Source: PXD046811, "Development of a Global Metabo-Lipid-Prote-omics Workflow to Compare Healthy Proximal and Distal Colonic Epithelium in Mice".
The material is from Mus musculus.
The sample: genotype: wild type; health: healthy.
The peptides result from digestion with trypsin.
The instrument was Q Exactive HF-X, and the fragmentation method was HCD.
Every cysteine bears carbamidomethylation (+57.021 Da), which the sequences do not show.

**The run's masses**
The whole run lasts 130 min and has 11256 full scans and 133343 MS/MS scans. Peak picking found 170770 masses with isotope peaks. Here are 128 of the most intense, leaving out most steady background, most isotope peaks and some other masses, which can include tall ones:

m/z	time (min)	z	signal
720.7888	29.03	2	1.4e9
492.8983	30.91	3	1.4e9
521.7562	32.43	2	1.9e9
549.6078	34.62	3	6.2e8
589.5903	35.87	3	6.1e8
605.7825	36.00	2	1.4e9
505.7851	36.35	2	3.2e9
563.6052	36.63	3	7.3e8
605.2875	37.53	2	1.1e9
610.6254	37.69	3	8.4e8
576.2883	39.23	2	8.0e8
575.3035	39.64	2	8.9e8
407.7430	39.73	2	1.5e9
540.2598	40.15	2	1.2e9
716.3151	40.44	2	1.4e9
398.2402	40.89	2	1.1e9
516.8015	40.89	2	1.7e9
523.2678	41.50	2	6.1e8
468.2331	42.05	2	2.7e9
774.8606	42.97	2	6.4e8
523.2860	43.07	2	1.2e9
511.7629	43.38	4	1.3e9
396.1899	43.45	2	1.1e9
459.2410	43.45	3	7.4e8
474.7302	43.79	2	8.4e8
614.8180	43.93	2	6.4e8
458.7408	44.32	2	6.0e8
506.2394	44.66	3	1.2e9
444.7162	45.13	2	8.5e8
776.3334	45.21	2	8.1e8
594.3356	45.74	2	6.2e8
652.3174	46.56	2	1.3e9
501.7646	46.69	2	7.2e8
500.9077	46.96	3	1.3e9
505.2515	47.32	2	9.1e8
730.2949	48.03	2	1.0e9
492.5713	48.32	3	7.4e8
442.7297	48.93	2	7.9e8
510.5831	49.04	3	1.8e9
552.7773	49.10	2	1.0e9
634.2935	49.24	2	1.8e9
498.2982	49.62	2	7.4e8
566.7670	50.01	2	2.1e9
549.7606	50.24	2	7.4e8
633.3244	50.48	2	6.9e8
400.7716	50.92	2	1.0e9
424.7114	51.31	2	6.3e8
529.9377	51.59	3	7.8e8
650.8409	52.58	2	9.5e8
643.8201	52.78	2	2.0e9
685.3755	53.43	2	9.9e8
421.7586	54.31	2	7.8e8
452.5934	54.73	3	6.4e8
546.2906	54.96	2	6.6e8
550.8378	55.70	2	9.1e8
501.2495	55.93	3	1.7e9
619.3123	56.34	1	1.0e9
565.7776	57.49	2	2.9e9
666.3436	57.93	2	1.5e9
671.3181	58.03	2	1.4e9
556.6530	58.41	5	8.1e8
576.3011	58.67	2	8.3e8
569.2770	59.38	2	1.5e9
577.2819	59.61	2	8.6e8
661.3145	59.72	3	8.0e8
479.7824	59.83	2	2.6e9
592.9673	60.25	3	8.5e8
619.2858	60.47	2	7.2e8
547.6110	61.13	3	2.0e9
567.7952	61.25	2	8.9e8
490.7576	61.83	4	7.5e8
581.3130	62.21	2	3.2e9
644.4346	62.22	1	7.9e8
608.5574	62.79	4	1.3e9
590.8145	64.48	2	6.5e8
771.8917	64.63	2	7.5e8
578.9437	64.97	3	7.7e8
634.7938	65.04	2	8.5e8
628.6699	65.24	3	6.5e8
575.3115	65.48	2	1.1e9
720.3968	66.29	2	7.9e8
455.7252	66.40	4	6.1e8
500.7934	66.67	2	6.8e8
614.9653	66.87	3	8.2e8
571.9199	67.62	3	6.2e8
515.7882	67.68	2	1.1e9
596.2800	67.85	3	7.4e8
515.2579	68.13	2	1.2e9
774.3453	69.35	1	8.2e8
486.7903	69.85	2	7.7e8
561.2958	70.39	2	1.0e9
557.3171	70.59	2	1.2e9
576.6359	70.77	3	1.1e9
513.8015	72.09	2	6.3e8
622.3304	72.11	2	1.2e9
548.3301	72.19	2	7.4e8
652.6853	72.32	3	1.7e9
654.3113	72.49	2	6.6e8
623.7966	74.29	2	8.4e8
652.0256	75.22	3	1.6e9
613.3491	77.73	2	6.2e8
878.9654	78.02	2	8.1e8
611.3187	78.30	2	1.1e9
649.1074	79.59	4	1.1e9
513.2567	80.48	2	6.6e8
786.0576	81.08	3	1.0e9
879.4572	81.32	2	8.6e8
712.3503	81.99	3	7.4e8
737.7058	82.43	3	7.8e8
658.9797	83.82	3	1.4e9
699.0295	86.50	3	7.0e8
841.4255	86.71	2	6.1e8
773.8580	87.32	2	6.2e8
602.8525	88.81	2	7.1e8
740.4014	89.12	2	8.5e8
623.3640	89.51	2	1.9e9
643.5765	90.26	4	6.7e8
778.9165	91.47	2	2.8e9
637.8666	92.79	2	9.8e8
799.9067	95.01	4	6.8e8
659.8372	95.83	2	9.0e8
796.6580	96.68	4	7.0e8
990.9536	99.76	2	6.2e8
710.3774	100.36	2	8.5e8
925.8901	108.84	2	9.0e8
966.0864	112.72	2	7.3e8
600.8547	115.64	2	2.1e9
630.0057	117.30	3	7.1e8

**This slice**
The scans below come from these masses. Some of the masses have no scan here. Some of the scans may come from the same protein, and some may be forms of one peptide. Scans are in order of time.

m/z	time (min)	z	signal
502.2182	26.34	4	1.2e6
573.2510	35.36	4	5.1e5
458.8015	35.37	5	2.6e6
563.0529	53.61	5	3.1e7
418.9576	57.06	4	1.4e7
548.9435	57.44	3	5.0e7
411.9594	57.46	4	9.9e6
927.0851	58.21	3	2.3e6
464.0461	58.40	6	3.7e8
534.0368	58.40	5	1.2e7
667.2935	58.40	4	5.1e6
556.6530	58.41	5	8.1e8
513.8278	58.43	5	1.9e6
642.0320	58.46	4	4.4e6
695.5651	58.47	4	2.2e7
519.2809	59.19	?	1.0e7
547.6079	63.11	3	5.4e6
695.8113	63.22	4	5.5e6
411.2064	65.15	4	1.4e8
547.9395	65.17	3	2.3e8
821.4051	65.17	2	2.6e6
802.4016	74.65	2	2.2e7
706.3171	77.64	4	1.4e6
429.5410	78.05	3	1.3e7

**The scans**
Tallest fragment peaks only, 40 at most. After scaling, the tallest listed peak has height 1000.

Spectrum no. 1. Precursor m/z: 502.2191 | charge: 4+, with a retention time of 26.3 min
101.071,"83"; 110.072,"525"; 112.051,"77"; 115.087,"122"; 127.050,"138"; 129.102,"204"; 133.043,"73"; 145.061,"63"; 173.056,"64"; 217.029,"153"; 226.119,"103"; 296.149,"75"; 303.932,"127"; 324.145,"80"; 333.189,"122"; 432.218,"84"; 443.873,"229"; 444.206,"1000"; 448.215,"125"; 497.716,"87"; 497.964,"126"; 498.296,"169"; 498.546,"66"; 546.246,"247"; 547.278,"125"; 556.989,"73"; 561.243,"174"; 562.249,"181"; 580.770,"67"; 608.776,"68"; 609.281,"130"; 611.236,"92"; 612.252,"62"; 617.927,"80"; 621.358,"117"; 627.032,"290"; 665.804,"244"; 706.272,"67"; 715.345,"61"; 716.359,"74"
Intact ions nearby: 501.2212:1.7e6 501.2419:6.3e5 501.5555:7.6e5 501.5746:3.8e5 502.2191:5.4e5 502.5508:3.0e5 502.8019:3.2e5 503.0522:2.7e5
Matched peaks: immonium H 110.072 | precursor-NH3++++ 497.964 | y4 448.215 | y5 547.278 | y3 333.189 | b11++ 611.236 | precursor-H2O++++ 497.716 | b2 324.145 | a2 296.149
Shortlist: {"HWGNSNDHGSEHTVDGTR": 0.90}
Source protein: Carbonic anhydrase 1 (Ca1, P13634)

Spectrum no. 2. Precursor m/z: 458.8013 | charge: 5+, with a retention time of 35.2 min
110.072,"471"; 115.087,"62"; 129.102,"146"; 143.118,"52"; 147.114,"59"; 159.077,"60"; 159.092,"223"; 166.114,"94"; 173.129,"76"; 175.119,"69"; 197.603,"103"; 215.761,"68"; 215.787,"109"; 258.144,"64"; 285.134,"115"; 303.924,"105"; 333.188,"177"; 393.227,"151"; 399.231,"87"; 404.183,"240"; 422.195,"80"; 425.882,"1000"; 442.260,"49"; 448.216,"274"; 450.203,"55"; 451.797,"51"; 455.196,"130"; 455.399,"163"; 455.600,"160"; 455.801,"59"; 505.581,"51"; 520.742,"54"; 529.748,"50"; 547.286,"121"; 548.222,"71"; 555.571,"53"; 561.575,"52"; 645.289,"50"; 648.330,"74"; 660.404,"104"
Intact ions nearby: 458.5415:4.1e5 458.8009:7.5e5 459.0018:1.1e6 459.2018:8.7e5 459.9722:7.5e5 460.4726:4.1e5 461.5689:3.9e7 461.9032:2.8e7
Relative to scan 1, the neutral mass is about 284.12 Da heavier. The peaks in common include that scan's y3, y4 and y5.
Matched peaks: immonium H 110.072 | y4 448.216 | b3-H2O 404.183 | immonium W 159.092 | y3 333.188 | precursor-NH3^5 455.399 | precursor-NH3^5 isotope 455.600 | precursor-H2O^5 455.196 | y5 547.286 | b2 285.134 | b3 422.195 | y6 648.330 | b9++ 548.222 | y1 175.119 | int. GT 159.077 | precursor-NH3^5 2nd isotope 455.801 | y10-H2O++ 520.742 | y16+++ 561.575 | y10++ 529.748
Shortlist: {"HFHWGNSNDHGSEHTVDGTR": 0.99}
Source protein: Carbonic anhydrase 1 (Ca1, P13634)

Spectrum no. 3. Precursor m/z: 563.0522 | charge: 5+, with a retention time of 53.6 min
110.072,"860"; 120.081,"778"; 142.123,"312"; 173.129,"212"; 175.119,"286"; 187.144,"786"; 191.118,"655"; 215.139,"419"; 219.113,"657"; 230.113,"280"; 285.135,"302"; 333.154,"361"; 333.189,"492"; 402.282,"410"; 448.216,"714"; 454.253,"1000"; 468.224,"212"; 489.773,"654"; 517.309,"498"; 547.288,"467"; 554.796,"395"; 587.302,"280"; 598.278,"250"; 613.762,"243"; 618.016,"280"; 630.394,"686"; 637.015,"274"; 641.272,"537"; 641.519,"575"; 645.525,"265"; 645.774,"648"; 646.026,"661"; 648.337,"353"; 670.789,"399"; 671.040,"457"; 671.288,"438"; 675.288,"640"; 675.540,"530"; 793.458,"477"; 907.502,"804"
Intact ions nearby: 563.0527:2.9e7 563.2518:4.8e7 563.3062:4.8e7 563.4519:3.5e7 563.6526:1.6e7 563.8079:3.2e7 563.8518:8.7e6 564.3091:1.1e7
Matched peaks: immonium H 110.072 | a2 187.144 | immonium F 120.081 | y4 448.216 | y3 333.189 | y5 547.288 | b2 215.139 | y6 648.337 | y1 175.119 | y11++ 598.278
Shortlist: {"LTQFHFHW[Dioxidation]GNSNDHGSEHTVDGTR": 0.30, "something else": 0.70}
Source protein: Carbonic anhydrase 1 (Ca1, P13634), if the peptide is right

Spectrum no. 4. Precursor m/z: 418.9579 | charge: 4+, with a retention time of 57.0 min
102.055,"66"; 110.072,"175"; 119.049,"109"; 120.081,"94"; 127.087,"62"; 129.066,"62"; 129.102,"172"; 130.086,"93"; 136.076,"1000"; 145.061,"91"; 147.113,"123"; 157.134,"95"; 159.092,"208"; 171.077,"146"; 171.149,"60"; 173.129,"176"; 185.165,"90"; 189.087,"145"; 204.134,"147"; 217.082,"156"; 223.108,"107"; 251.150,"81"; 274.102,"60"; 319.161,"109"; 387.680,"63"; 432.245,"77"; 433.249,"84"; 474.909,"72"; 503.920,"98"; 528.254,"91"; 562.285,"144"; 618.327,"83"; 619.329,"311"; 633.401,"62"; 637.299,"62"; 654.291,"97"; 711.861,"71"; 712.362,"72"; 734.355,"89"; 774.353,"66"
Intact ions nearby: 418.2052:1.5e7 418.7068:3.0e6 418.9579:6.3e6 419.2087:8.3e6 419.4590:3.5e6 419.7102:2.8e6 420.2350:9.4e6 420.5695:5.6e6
Matched peaks: immonium Y 136.076 | immonium W 159.092 | immonium H 110.072 | y1-H2O 129.102 | y9++ 562.285 | y1 147.113 | a2 223.108 | y13+++ 503.920 | y1-NH3 130.086 | int. SG 145.061 | int. LH 251.150 | y12++ isotope 712.362 | y12+++ 474.909 | y12++ 711.861 | y6 774.353 | immonium E 102.055 | y6++ 387.680 | y5 637.299 | int. SGE 274.102
Shortlist: {"YSGELHLVHW[Dioxidation]NSAK": 0.35, "something else": 0.65}
Source protein: Carbonic anhydrase 1 (Ca1, P13634), if the peptide is right

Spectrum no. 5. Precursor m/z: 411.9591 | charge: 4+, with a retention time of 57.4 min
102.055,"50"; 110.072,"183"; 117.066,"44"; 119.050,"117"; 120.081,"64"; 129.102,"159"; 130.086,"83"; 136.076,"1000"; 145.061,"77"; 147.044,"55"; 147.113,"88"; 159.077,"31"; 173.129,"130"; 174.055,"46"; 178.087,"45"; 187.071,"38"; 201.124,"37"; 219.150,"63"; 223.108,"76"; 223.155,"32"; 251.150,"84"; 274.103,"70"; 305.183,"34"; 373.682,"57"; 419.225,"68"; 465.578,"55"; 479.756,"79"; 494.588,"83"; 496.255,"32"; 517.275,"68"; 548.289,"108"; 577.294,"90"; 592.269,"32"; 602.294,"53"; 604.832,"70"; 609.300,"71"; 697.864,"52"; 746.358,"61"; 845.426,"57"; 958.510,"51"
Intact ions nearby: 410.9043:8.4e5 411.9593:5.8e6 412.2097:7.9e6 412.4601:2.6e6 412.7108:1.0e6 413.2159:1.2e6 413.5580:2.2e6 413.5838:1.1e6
Matched peaks: immonium Y 136.076 | immonium H 110.072 | y1-H2O 129.102 | y9++ 548.289 | y1 147.113 | int. LH 251.150 | y1-NH3 130.086 | y13+++ 494.588 | y8++ 479.756 | int. SG 145.061 | a2 223.108 | y5 609.300 | int. SGE 274.103 | y10++ 604.832 | y4 419.225 | y6 746.358 | y6++ 373.682 | y7 845.426 | y12+++ 465.578 | y12++ 697.864 | y8 958.510 | immonium E 102.055 | int. SG-CO 117.066 | int. GE 187.071 | y2-NH3 201.124 | y3 305.183 | int. LH-CO 223.155 | y5-NH3 592.269 | int. SA 159.077
Shortlist: {"YSGELHLVHW[Trp->Kynurenin]NSAK": 0.90}
Source protein: Carbonic anhydrase 1 (Ca1, P13634)

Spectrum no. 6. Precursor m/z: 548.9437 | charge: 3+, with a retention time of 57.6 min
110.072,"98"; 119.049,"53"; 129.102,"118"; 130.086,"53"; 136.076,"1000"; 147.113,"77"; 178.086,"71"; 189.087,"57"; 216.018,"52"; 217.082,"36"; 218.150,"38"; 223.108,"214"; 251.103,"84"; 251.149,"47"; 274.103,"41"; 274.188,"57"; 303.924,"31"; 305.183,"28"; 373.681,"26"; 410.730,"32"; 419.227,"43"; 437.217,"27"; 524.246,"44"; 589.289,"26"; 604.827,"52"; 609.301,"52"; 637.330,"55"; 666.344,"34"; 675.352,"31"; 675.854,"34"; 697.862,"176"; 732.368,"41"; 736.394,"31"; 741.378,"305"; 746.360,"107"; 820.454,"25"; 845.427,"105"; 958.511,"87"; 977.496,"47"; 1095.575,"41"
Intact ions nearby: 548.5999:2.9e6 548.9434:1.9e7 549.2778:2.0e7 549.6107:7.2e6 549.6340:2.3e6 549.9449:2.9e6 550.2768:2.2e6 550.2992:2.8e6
Same neutral mass as scan 5, at another charge and at about the same time. The peaks in common include that scan's y4, y5, y6, y6++, y7, y8, y10++ and y12++.
Matched peaks: immonium Y 136.076 | y13++ 741.378 | a2 223.108 | y12++ 697.862 | y1-H2O 129.102 | y6 746.360 | y7 845.427 | immonium H 110.072 | y8 958.511 | b2 251.103 | y1 147.113 | y1-NH3 130.086 | y10++ 604.827 | y5 609.301 | int. LH 251.149 | y4 419.227 | int. SGE 274.103 | y9 1095.575 | y13-H2O++ 732.368 | y2 218.150 | y3 305.183 | int. GELH 437.217 | y6++ 373.681
Shortlist: {"YSGELHLVHW[Trp->Kynurenin]NSAK": 0.90}
Source protein: Carbonic anhydrase 1 (Ca1, P13634)

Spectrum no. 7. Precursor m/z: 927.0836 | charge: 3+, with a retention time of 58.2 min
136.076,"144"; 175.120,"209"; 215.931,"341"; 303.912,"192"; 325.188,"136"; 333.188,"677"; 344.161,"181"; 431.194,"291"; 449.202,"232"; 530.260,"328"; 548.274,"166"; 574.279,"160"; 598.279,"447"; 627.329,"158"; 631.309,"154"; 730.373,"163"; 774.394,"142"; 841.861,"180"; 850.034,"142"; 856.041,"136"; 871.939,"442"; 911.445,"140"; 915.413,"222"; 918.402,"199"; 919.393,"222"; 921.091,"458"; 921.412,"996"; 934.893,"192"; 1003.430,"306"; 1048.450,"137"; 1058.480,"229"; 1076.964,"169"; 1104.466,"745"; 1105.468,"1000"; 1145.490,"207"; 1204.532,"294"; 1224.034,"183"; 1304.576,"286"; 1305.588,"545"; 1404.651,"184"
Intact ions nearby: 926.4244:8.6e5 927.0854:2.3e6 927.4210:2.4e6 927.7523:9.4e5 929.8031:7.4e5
Relative to scan 2, the neutral mass is about 489.26 Da heavier. The peaks in common include that scan's y1 and y3. Moved by the same mass: that scan's b2 to 774.394 (b6 here), b3 to 911.445 (b7 here).
Matched peaks: precursor-NH3+++ 921.412 | y3 333.188 | precursor-H2O+++ 921.091 | y11++ 598.279 | y5-NH3 530.260 | y18++ 1003.430 | y4-NH3 431.194 | y8-NH3++ 449.202 | y10 1058.480 | y1 175.120 | y20++ 1145.490 | y17++ 934.893 | b21++ 1224.034 | y16++ 841.861 | y19++ 1076.964 | b5 627.329 | y6-NH3 631.309 | b6 774.394 | b7 911.445 | b3-H2O 325.188
Shortlist: {"LTQFHFHWGNSNDHGSEHTVDGTR": 0.90}
Source protein: Carbonic anhydrase 1 (Ca1, P13634)
Further peaks fit a co-eluting peptide: SPYTVTVGQACNPAACR (2+), giving b5 548.274 | y5 574.279 | y8 919.393 | y10 1104.466 | y12 1304.576

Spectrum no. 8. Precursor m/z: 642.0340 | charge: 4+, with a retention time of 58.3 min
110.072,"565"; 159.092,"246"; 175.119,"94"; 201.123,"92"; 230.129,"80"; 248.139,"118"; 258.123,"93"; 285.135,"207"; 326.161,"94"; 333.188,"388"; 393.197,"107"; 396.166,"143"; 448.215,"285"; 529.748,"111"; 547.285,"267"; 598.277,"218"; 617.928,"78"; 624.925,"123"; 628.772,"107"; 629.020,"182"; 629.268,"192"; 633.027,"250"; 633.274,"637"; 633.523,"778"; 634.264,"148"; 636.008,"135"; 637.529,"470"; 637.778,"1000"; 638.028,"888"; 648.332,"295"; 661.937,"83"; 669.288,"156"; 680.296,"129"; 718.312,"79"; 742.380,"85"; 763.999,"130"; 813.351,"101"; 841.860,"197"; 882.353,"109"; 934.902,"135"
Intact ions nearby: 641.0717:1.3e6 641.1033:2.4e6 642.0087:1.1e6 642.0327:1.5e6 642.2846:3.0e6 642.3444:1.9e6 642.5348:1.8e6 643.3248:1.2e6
Relative to scan 7, the neutral mass is about 214.12 Da lighter. The peaks in common include that scan's y1, y3, y11++, y16++ and y17++.
Matched peaks: precursor-NH3++++ 637.778 | precursor-NH3++++ isotope 638.028 | immonium H 110.072 | precursor-H2O++++ 637.529 | y3 333.188 | y6 648.332 | y4 448.215 | y5 547.285 | immonium W 159.092 | y11++ 598.277 | int. FH 285.135 | y16++ 841.860 | y18+++ 669.288 | b3-NH3 396.166 | y17++ 934.902 | b5-NH3 680.296 | a2 248.139 | y10++ 529.748 | b15-NH3++ 882.353 | y7++ 393.197 | y15++ 813.351 | y1 175.119 | b2-H2O 258.123 | int. TV 201.123 | y19+++ 718.312
Shortlist: {"QFHFHWGNSNDHGSEHTVDGTR": 0.99}
Source protein: Carbonic anhydrase 1 (Ca1, P13634)

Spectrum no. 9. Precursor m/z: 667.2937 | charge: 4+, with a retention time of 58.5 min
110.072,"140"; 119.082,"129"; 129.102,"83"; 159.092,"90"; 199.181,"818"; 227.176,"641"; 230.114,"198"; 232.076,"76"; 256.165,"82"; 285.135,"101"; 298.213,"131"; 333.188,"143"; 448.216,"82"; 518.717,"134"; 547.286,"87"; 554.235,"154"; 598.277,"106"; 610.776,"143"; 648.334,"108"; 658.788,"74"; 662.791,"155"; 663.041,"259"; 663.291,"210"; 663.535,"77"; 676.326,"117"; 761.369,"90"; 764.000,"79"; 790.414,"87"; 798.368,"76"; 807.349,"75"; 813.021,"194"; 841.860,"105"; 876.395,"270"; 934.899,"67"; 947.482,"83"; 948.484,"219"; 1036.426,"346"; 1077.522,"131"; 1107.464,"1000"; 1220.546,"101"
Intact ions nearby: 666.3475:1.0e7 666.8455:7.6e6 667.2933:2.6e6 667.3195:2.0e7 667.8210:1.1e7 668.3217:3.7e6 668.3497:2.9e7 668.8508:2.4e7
Relative to scan 8, the neutral mass is about 101.04 Da heavier. The peaks in common include that scan's y3, y4, y5, y6, y11++, y16++ and y17++.
Matched peaks: precursor-NH3++++ 663.041 | precursor-NH3++++ isotope 663.291 | b2 230.114 | y21+++ 813.021 | precursor-H2O++++ 662.791 | y3 333.188 | immonium H 110.072 | y6 648.334 | y11++ 598.277 | y16++ 841.860 | immonium W 159.092 | y5 547.286 | y4 448.216 | y20+++ 764.000 | b6 798.368 | y17++ 934.899
Shortlist: {"TQFHFHWGNSNDHGSEHTVDGTR": 0.90}
Source protein: Carbonic anhydrase 1 (Ca1, P13634)

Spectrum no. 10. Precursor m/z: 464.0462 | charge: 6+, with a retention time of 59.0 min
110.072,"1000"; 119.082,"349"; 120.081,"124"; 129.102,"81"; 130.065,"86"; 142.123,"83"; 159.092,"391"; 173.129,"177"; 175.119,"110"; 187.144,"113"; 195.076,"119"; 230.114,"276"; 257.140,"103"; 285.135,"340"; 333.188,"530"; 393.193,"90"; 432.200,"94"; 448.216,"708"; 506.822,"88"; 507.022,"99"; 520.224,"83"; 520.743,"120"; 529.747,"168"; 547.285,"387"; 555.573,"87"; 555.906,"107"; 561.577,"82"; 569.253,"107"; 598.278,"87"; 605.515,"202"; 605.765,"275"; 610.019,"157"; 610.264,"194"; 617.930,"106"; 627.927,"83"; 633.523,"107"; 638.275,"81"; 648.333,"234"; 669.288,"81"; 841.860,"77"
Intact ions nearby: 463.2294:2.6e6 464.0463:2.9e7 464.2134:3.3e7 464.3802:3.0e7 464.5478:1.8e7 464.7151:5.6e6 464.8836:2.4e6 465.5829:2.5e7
The same neutral mass as scan 7, in a different charge state. Shared peaks include scan 7's y1, y3, y11++ and y16++.
Matched peaks: immonium H 110.072 | y4 448.216 | y3 333.188 | immonium W 159.092 | y5 547.285 | int. FH 285.135 | int. TQ 230.114 | y6 648.333 | y10++ 529.747 | immonium F 120.081 | y10-H2O++ 520.743 | a2 187.144 | y1 175.119 | int. FH-CO 257.140 | y11++ 598.278 | y16+++ 561.577 | y18+++ 669.288 | y16++ 841.860
Shortlist: {"LTQFHFHWGNSNDHGSEHTVDGTR": 0.90}
Source protein: Carbonic anhydrase 1 (Ca1, P13634)

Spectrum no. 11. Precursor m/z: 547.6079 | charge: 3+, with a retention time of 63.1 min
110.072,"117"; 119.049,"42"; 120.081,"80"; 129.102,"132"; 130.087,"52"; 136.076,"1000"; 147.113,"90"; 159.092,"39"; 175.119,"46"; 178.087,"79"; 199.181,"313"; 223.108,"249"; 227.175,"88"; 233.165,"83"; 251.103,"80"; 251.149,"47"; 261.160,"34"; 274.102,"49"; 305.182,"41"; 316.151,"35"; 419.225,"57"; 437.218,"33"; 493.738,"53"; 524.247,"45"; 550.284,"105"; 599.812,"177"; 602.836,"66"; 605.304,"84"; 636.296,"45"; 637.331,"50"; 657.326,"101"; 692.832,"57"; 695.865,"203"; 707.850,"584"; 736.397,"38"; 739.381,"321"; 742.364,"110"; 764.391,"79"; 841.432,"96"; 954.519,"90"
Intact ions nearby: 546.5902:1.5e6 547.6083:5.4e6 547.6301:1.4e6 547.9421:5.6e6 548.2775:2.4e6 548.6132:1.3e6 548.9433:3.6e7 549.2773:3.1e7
Compared with scan 5, this peptide measures about 4.01 Da lighter. Shared peaks include that scan's y1, y3 and y4. Shifted by that mass, divided by the ion's charge: that scan's y5 to 605.304, y6 to 742.364, y7 to 841.432, y8 to 954.519, y10++ to 602.836.
Matched peaks: immonium Y 136.076 | y13++ 739.381 | a2 223.108 | y12++ 695.865 | y1-H2O 129.102 | immonium H 110.072 | y6 742.364 | y7 841.432 | y8 954.519 | y1 147.113 | y5 605.304 | b2 251.103 | y10++ 602.836 | y4 419.225 | y1-NH3 130.087 | int. SGE 274.102 | int. LH 251.149 | y3 305.182 | immonium W 159.092
Shortlist: {"YSGELHLVHWNSAK": 0.90}
Source protein: Carbonic anhydrase 1 (Ca1, P13634)

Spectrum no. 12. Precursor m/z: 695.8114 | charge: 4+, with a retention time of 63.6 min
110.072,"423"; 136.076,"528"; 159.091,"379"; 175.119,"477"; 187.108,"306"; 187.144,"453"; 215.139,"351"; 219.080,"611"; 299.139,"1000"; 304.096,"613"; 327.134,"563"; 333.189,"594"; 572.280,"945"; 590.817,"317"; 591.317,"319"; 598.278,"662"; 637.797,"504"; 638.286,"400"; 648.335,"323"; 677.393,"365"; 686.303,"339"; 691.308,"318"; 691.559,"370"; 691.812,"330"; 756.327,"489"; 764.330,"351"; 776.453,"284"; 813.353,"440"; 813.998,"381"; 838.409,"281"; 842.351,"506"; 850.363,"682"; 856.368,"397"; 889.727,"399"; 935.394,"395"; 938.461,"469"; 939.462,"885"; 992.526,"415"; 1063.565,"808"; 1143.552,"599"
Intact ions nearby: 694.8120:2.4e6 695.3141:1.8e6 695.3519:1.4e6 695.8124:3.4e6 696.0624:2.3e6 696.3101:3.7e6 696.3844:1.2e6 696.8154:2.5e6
Compared with scan 10, the neutral mass is about 0.98 Da heavier. Recurring here: scan 10's y1, y3, y6 and y11++. Moved by the same mass, divided by the ion's charge: that scan's y16++ to 842.351.
Matched peaks: y11++ 598.278 | y3 333.189 | y16++ 842.351 | y14++ 756.327 | y1 175.119 | a2 187.144 | y21+++ 813.353 | immonium H 110.072 | y23+++ 889.727 | y17++ 935.394 | immonium W 159.091 | precursor-NH3++++ 691.559 | b2 215.139 | y20+++ 764.330 | precursor-NH3++++ isotope 691.812 | y6 648.335 | precursor-H2O++++ 691.308
Shortlist: {"LTQFHFHWGN[Deamidated]SNDHGSEHTVDGTR": 0.80, "LTQFHFHWGNSN[Deamidated]DHGSEHTVDGTR": 0.05, "something else": 0.15}
Source protein: Carbonic anhydrase 1 (Ca1, P13634)

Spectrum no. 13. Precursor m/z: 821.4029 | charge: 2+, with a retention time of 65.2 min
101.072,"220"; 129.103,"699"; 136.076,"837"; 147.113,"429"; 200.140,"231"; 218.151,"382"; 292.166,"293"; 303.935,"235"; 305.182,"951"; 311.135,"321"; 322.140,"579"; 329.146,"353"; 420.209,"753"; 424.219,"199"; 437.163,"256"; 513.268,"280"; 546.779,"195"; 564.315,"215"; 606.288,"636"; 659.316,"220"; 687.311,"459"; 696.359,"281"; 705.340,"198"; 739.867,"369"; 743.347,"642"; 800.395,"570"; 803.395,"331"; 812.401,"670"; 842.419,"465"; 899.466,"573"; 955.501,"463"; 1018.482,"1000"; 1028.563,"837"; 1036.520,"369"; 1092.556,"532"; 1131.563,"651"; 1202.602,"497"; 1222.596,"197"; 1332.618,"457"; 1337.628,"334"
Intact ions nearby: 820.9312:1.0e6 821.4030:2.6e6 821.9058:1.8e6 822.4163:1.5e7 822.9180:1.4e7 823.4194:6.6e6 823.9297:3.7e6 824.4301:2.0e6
Compared with scan 11, this peptide measures about 0.99 Da heavier. Shared peaks include that scan's y1 and y3. Moved by the same mass: scan 11's y4 to 420.209, y5 to 606.288, y6 to 743.347, y7 to 842.419, y8 to 955.501.
Matched peaks: y3 305.182 | immonium Y 136.076 | y4 420.209 | y1-H2O 129.103 | precursor-H2O++ 812.401 | y6 743.347 | y5 606.288 | b8 899.466 | b7 800.395 | y9 1092.556 | y7 842.419 | y8 955.501 | b6 687.311 | y1 147.113 | y2 218.151 | y13++ 739.867 | b9 1036.520 | b11 1337.628 | y12++ 696.359 | b4 437.163 | y2-H2O 200.140 | a6 659.316 | b10 1222.596 | y9++ 546.779
Shortlist: {"YSGELHLVHWN[Deamidated]SAK": 0.99}
Source protein: Carbonic anhydrase 1 (Ca1, P13634)

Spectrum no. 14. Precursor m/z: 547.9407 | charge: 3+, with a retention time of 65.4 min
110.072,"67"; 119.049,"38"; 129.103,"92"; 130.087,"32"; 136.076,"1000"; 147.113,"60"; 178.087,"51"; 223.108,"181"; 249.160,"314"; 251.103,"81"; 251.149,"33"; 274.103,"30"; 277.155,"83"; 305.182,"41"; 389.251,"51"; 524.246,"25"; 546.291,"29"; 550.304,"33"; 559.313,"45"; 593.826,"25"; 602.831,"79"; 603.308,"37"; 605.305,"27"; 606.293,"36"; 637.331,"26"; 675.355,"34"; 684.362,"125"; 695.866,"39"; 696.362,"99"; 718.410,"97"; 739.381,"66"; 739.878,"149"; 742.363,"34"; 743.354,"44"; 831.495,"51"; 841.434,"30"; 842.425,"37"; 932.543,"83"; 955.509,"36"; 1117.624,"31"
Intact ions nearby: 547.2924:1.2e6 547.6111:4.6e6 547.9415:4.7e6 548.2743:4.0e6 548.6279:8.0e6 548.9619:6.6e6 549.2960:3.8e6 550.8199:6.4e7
Same neutral mass as scan 13, in a different charge state and at about the same time. Recurring here: that scan's y1, y3, y5, y6, y7, y8, y12++ and y13++.
Matched peaks: immonium Y 136.076 | a2 223.108 | y13++ 739.878 | y12++ 696.362 | y1-H2O 129.103 | b2 251.103 | immonium H 110.072 | y1 147.113 | y6 743.354 | y3 305.182 | y7 842.425 | y8 955.509 | y5 606.293 | y1-NH3 130.087
Shortlist: {"YSGELHLVHWN[Deamidated]SAK": 0.95}
Source protein: Carbonic anhydrase 1 (Ca1, P13634)

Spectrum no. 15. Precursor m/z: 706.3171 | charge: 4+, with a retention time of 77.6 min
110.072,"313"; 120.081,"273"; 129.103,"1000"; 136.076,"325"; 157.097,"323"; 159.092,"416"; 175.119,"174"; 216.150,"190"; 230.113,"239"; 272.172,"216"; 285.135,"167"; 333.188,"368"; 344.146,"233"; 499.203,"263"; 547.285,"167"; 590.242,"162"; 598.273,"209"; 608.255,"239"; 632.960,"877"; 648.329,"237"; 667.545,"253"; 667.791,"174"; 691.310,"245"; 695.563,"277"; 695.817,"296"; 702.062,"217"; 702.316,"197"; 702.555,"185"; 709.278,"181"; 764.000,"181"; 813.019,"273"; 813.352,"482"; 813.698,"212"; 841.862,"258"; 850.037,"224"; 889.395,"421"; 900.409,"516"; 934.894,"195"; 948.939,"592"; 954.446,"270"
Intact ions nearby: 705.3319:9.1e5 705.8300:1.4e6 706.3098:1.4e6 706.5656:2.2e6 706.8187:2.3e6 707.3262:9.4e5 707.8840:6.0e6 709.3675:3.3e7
Matched peaks: a1 129.103 | y15++ 813.352 | y23+++ 889.395 | immonium W 159.092 | y3 333.188 | b1 157.097 | immonium H 110.072 | immonium F 120.081 | y21+++ 813.019 | b7 954.446 | y16++ 841.862 | b11-NH3++ 691.310 | int. TQ 230.113 | y6 648.329 | precursor-NH3++++ 702.062 | y11++ 598.273 | precursor-NH3++++ isotope 702.316 | y17++ 934.894 | y20+++ 764.000 | y1 175.119 | int. FH 285.135 | y5 547.285
Shortlist: {"[Carbamyl]-LTQFHFHWGNSNDHGSEHTVDGTR": 0.35, "something else": 0.65}
Source protein: Carbonic anhydrase 1 (Ca1, P13634), if the peptide is right

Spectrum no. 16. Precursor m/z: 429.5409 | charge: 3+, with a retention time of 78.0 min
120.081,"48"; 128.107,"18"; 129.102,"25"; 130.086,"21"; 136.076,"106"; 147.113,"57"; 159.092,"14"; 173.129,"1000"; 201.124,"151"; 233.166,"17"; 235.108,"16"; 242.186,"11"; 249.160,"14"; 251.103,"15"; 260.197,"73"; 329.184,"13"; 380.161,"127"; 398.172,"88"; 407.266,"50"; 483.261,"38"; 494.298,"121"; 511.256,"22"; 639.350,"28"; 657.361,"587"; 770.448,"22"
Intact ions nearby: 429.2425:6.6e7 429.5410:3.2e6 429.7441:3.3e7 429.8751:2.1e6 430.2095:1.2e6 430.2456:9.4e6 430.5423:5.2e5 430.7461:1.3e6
Matched peaks: immonium F 120.081 | immonium W 159.092
Shortlist: {"LTQFHFHWGN": 0.55, "something else": 0.45}
Source protein: Carbonic anhydrase 1 (Ca1, P13634), if the peptide is right

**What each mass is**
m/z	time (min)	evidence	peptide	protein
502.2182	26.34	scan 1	HWGNSNDHGSEHTVDGTR	Ca1
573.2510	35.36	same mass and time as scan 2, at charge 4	HFHWGNSNDHGSEHTVDGTR	Ca1
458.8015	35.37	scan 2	HFHWGNSNDHGSEHTVDGTR	Ca1
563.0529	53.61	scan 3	LTQFHFHW[Dioxidation]GNSNDHGSEHTVDGTR (only a guess)	Ca1, if the peptide is right
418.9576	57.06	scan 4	YSGELHLVHW[Dioxidation]NSAK (only a guess)	Ca1, if the peptide is right
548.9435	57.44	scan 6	YSGELHLVHW[Trp->Kynurenin]NSAK	Ca1
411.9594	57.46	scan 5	YSGELHLVHW[Trp->Kynurenin]NSAK	Ca1
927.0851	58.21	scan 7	LTQFHFHWGNSNDHGSEHTVDGTR	Ca1
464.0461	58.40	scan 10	LTQFHFHWGNSNDHGSEHTVDGTR	Ca1
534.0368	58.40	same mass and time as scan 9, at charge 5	TQFHFHWGNSNDHGSEHTVDGTR	Ca1
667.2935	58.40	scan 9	TQFHFHWGNSNDHGSEHTVDGTR	Ca1
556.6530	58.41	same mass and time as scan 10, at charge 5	LTQFHFHWGNSNDHGSEHTVDGTR	Ca1
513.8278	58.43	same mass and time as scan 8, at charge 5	QFHFHWGNSNDHGSEHTVDGTR	Ca1
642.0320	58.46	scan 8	QFHFHWGNSNDHGSEHTVDGTR	Ca1
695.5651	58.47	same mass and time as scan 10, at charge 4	LTQFHFHWGNSNDHGSEHTVDGTR	Ca1
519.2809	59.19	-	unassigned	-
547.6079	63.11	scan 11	YSGELHLVHWNSAK	Ca1
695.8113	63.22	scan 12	LTQFHFHWGN[Deamidated]SNDHGSEHTVDGTR (site uncertain)	Ca1
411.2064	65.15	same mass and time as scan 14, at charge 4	YSGELHLVHWN[Deamidated]SAK	Ca1
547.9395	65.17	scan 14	YSGELHLVHWN[Deamidated]SAK	Ca1
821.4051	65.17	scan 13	YSGELHLVHWN[Deamidated]SAK	Ca1
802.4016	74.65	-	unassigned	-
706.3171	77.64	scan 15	[Carbamyl]-LTQFHFHWGNSNDHGSEHTVDGTR (only a guess)	Ca1, if the peptide is right
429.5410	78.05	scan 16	LTQFHFHWGN (uncertain)	Ca1, if the peptide is right

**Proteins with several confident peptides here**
- Scans 1, 2, 5, 6, 7, 8, 9, 10, 11, 12, 13 and 14: 6 peptides of Carbonic anhydrase 1 (Ca1, P13634). These scans cover residues 91-128 of its 261 residues. Scans 3, 4, 15 and 16 may belong here too.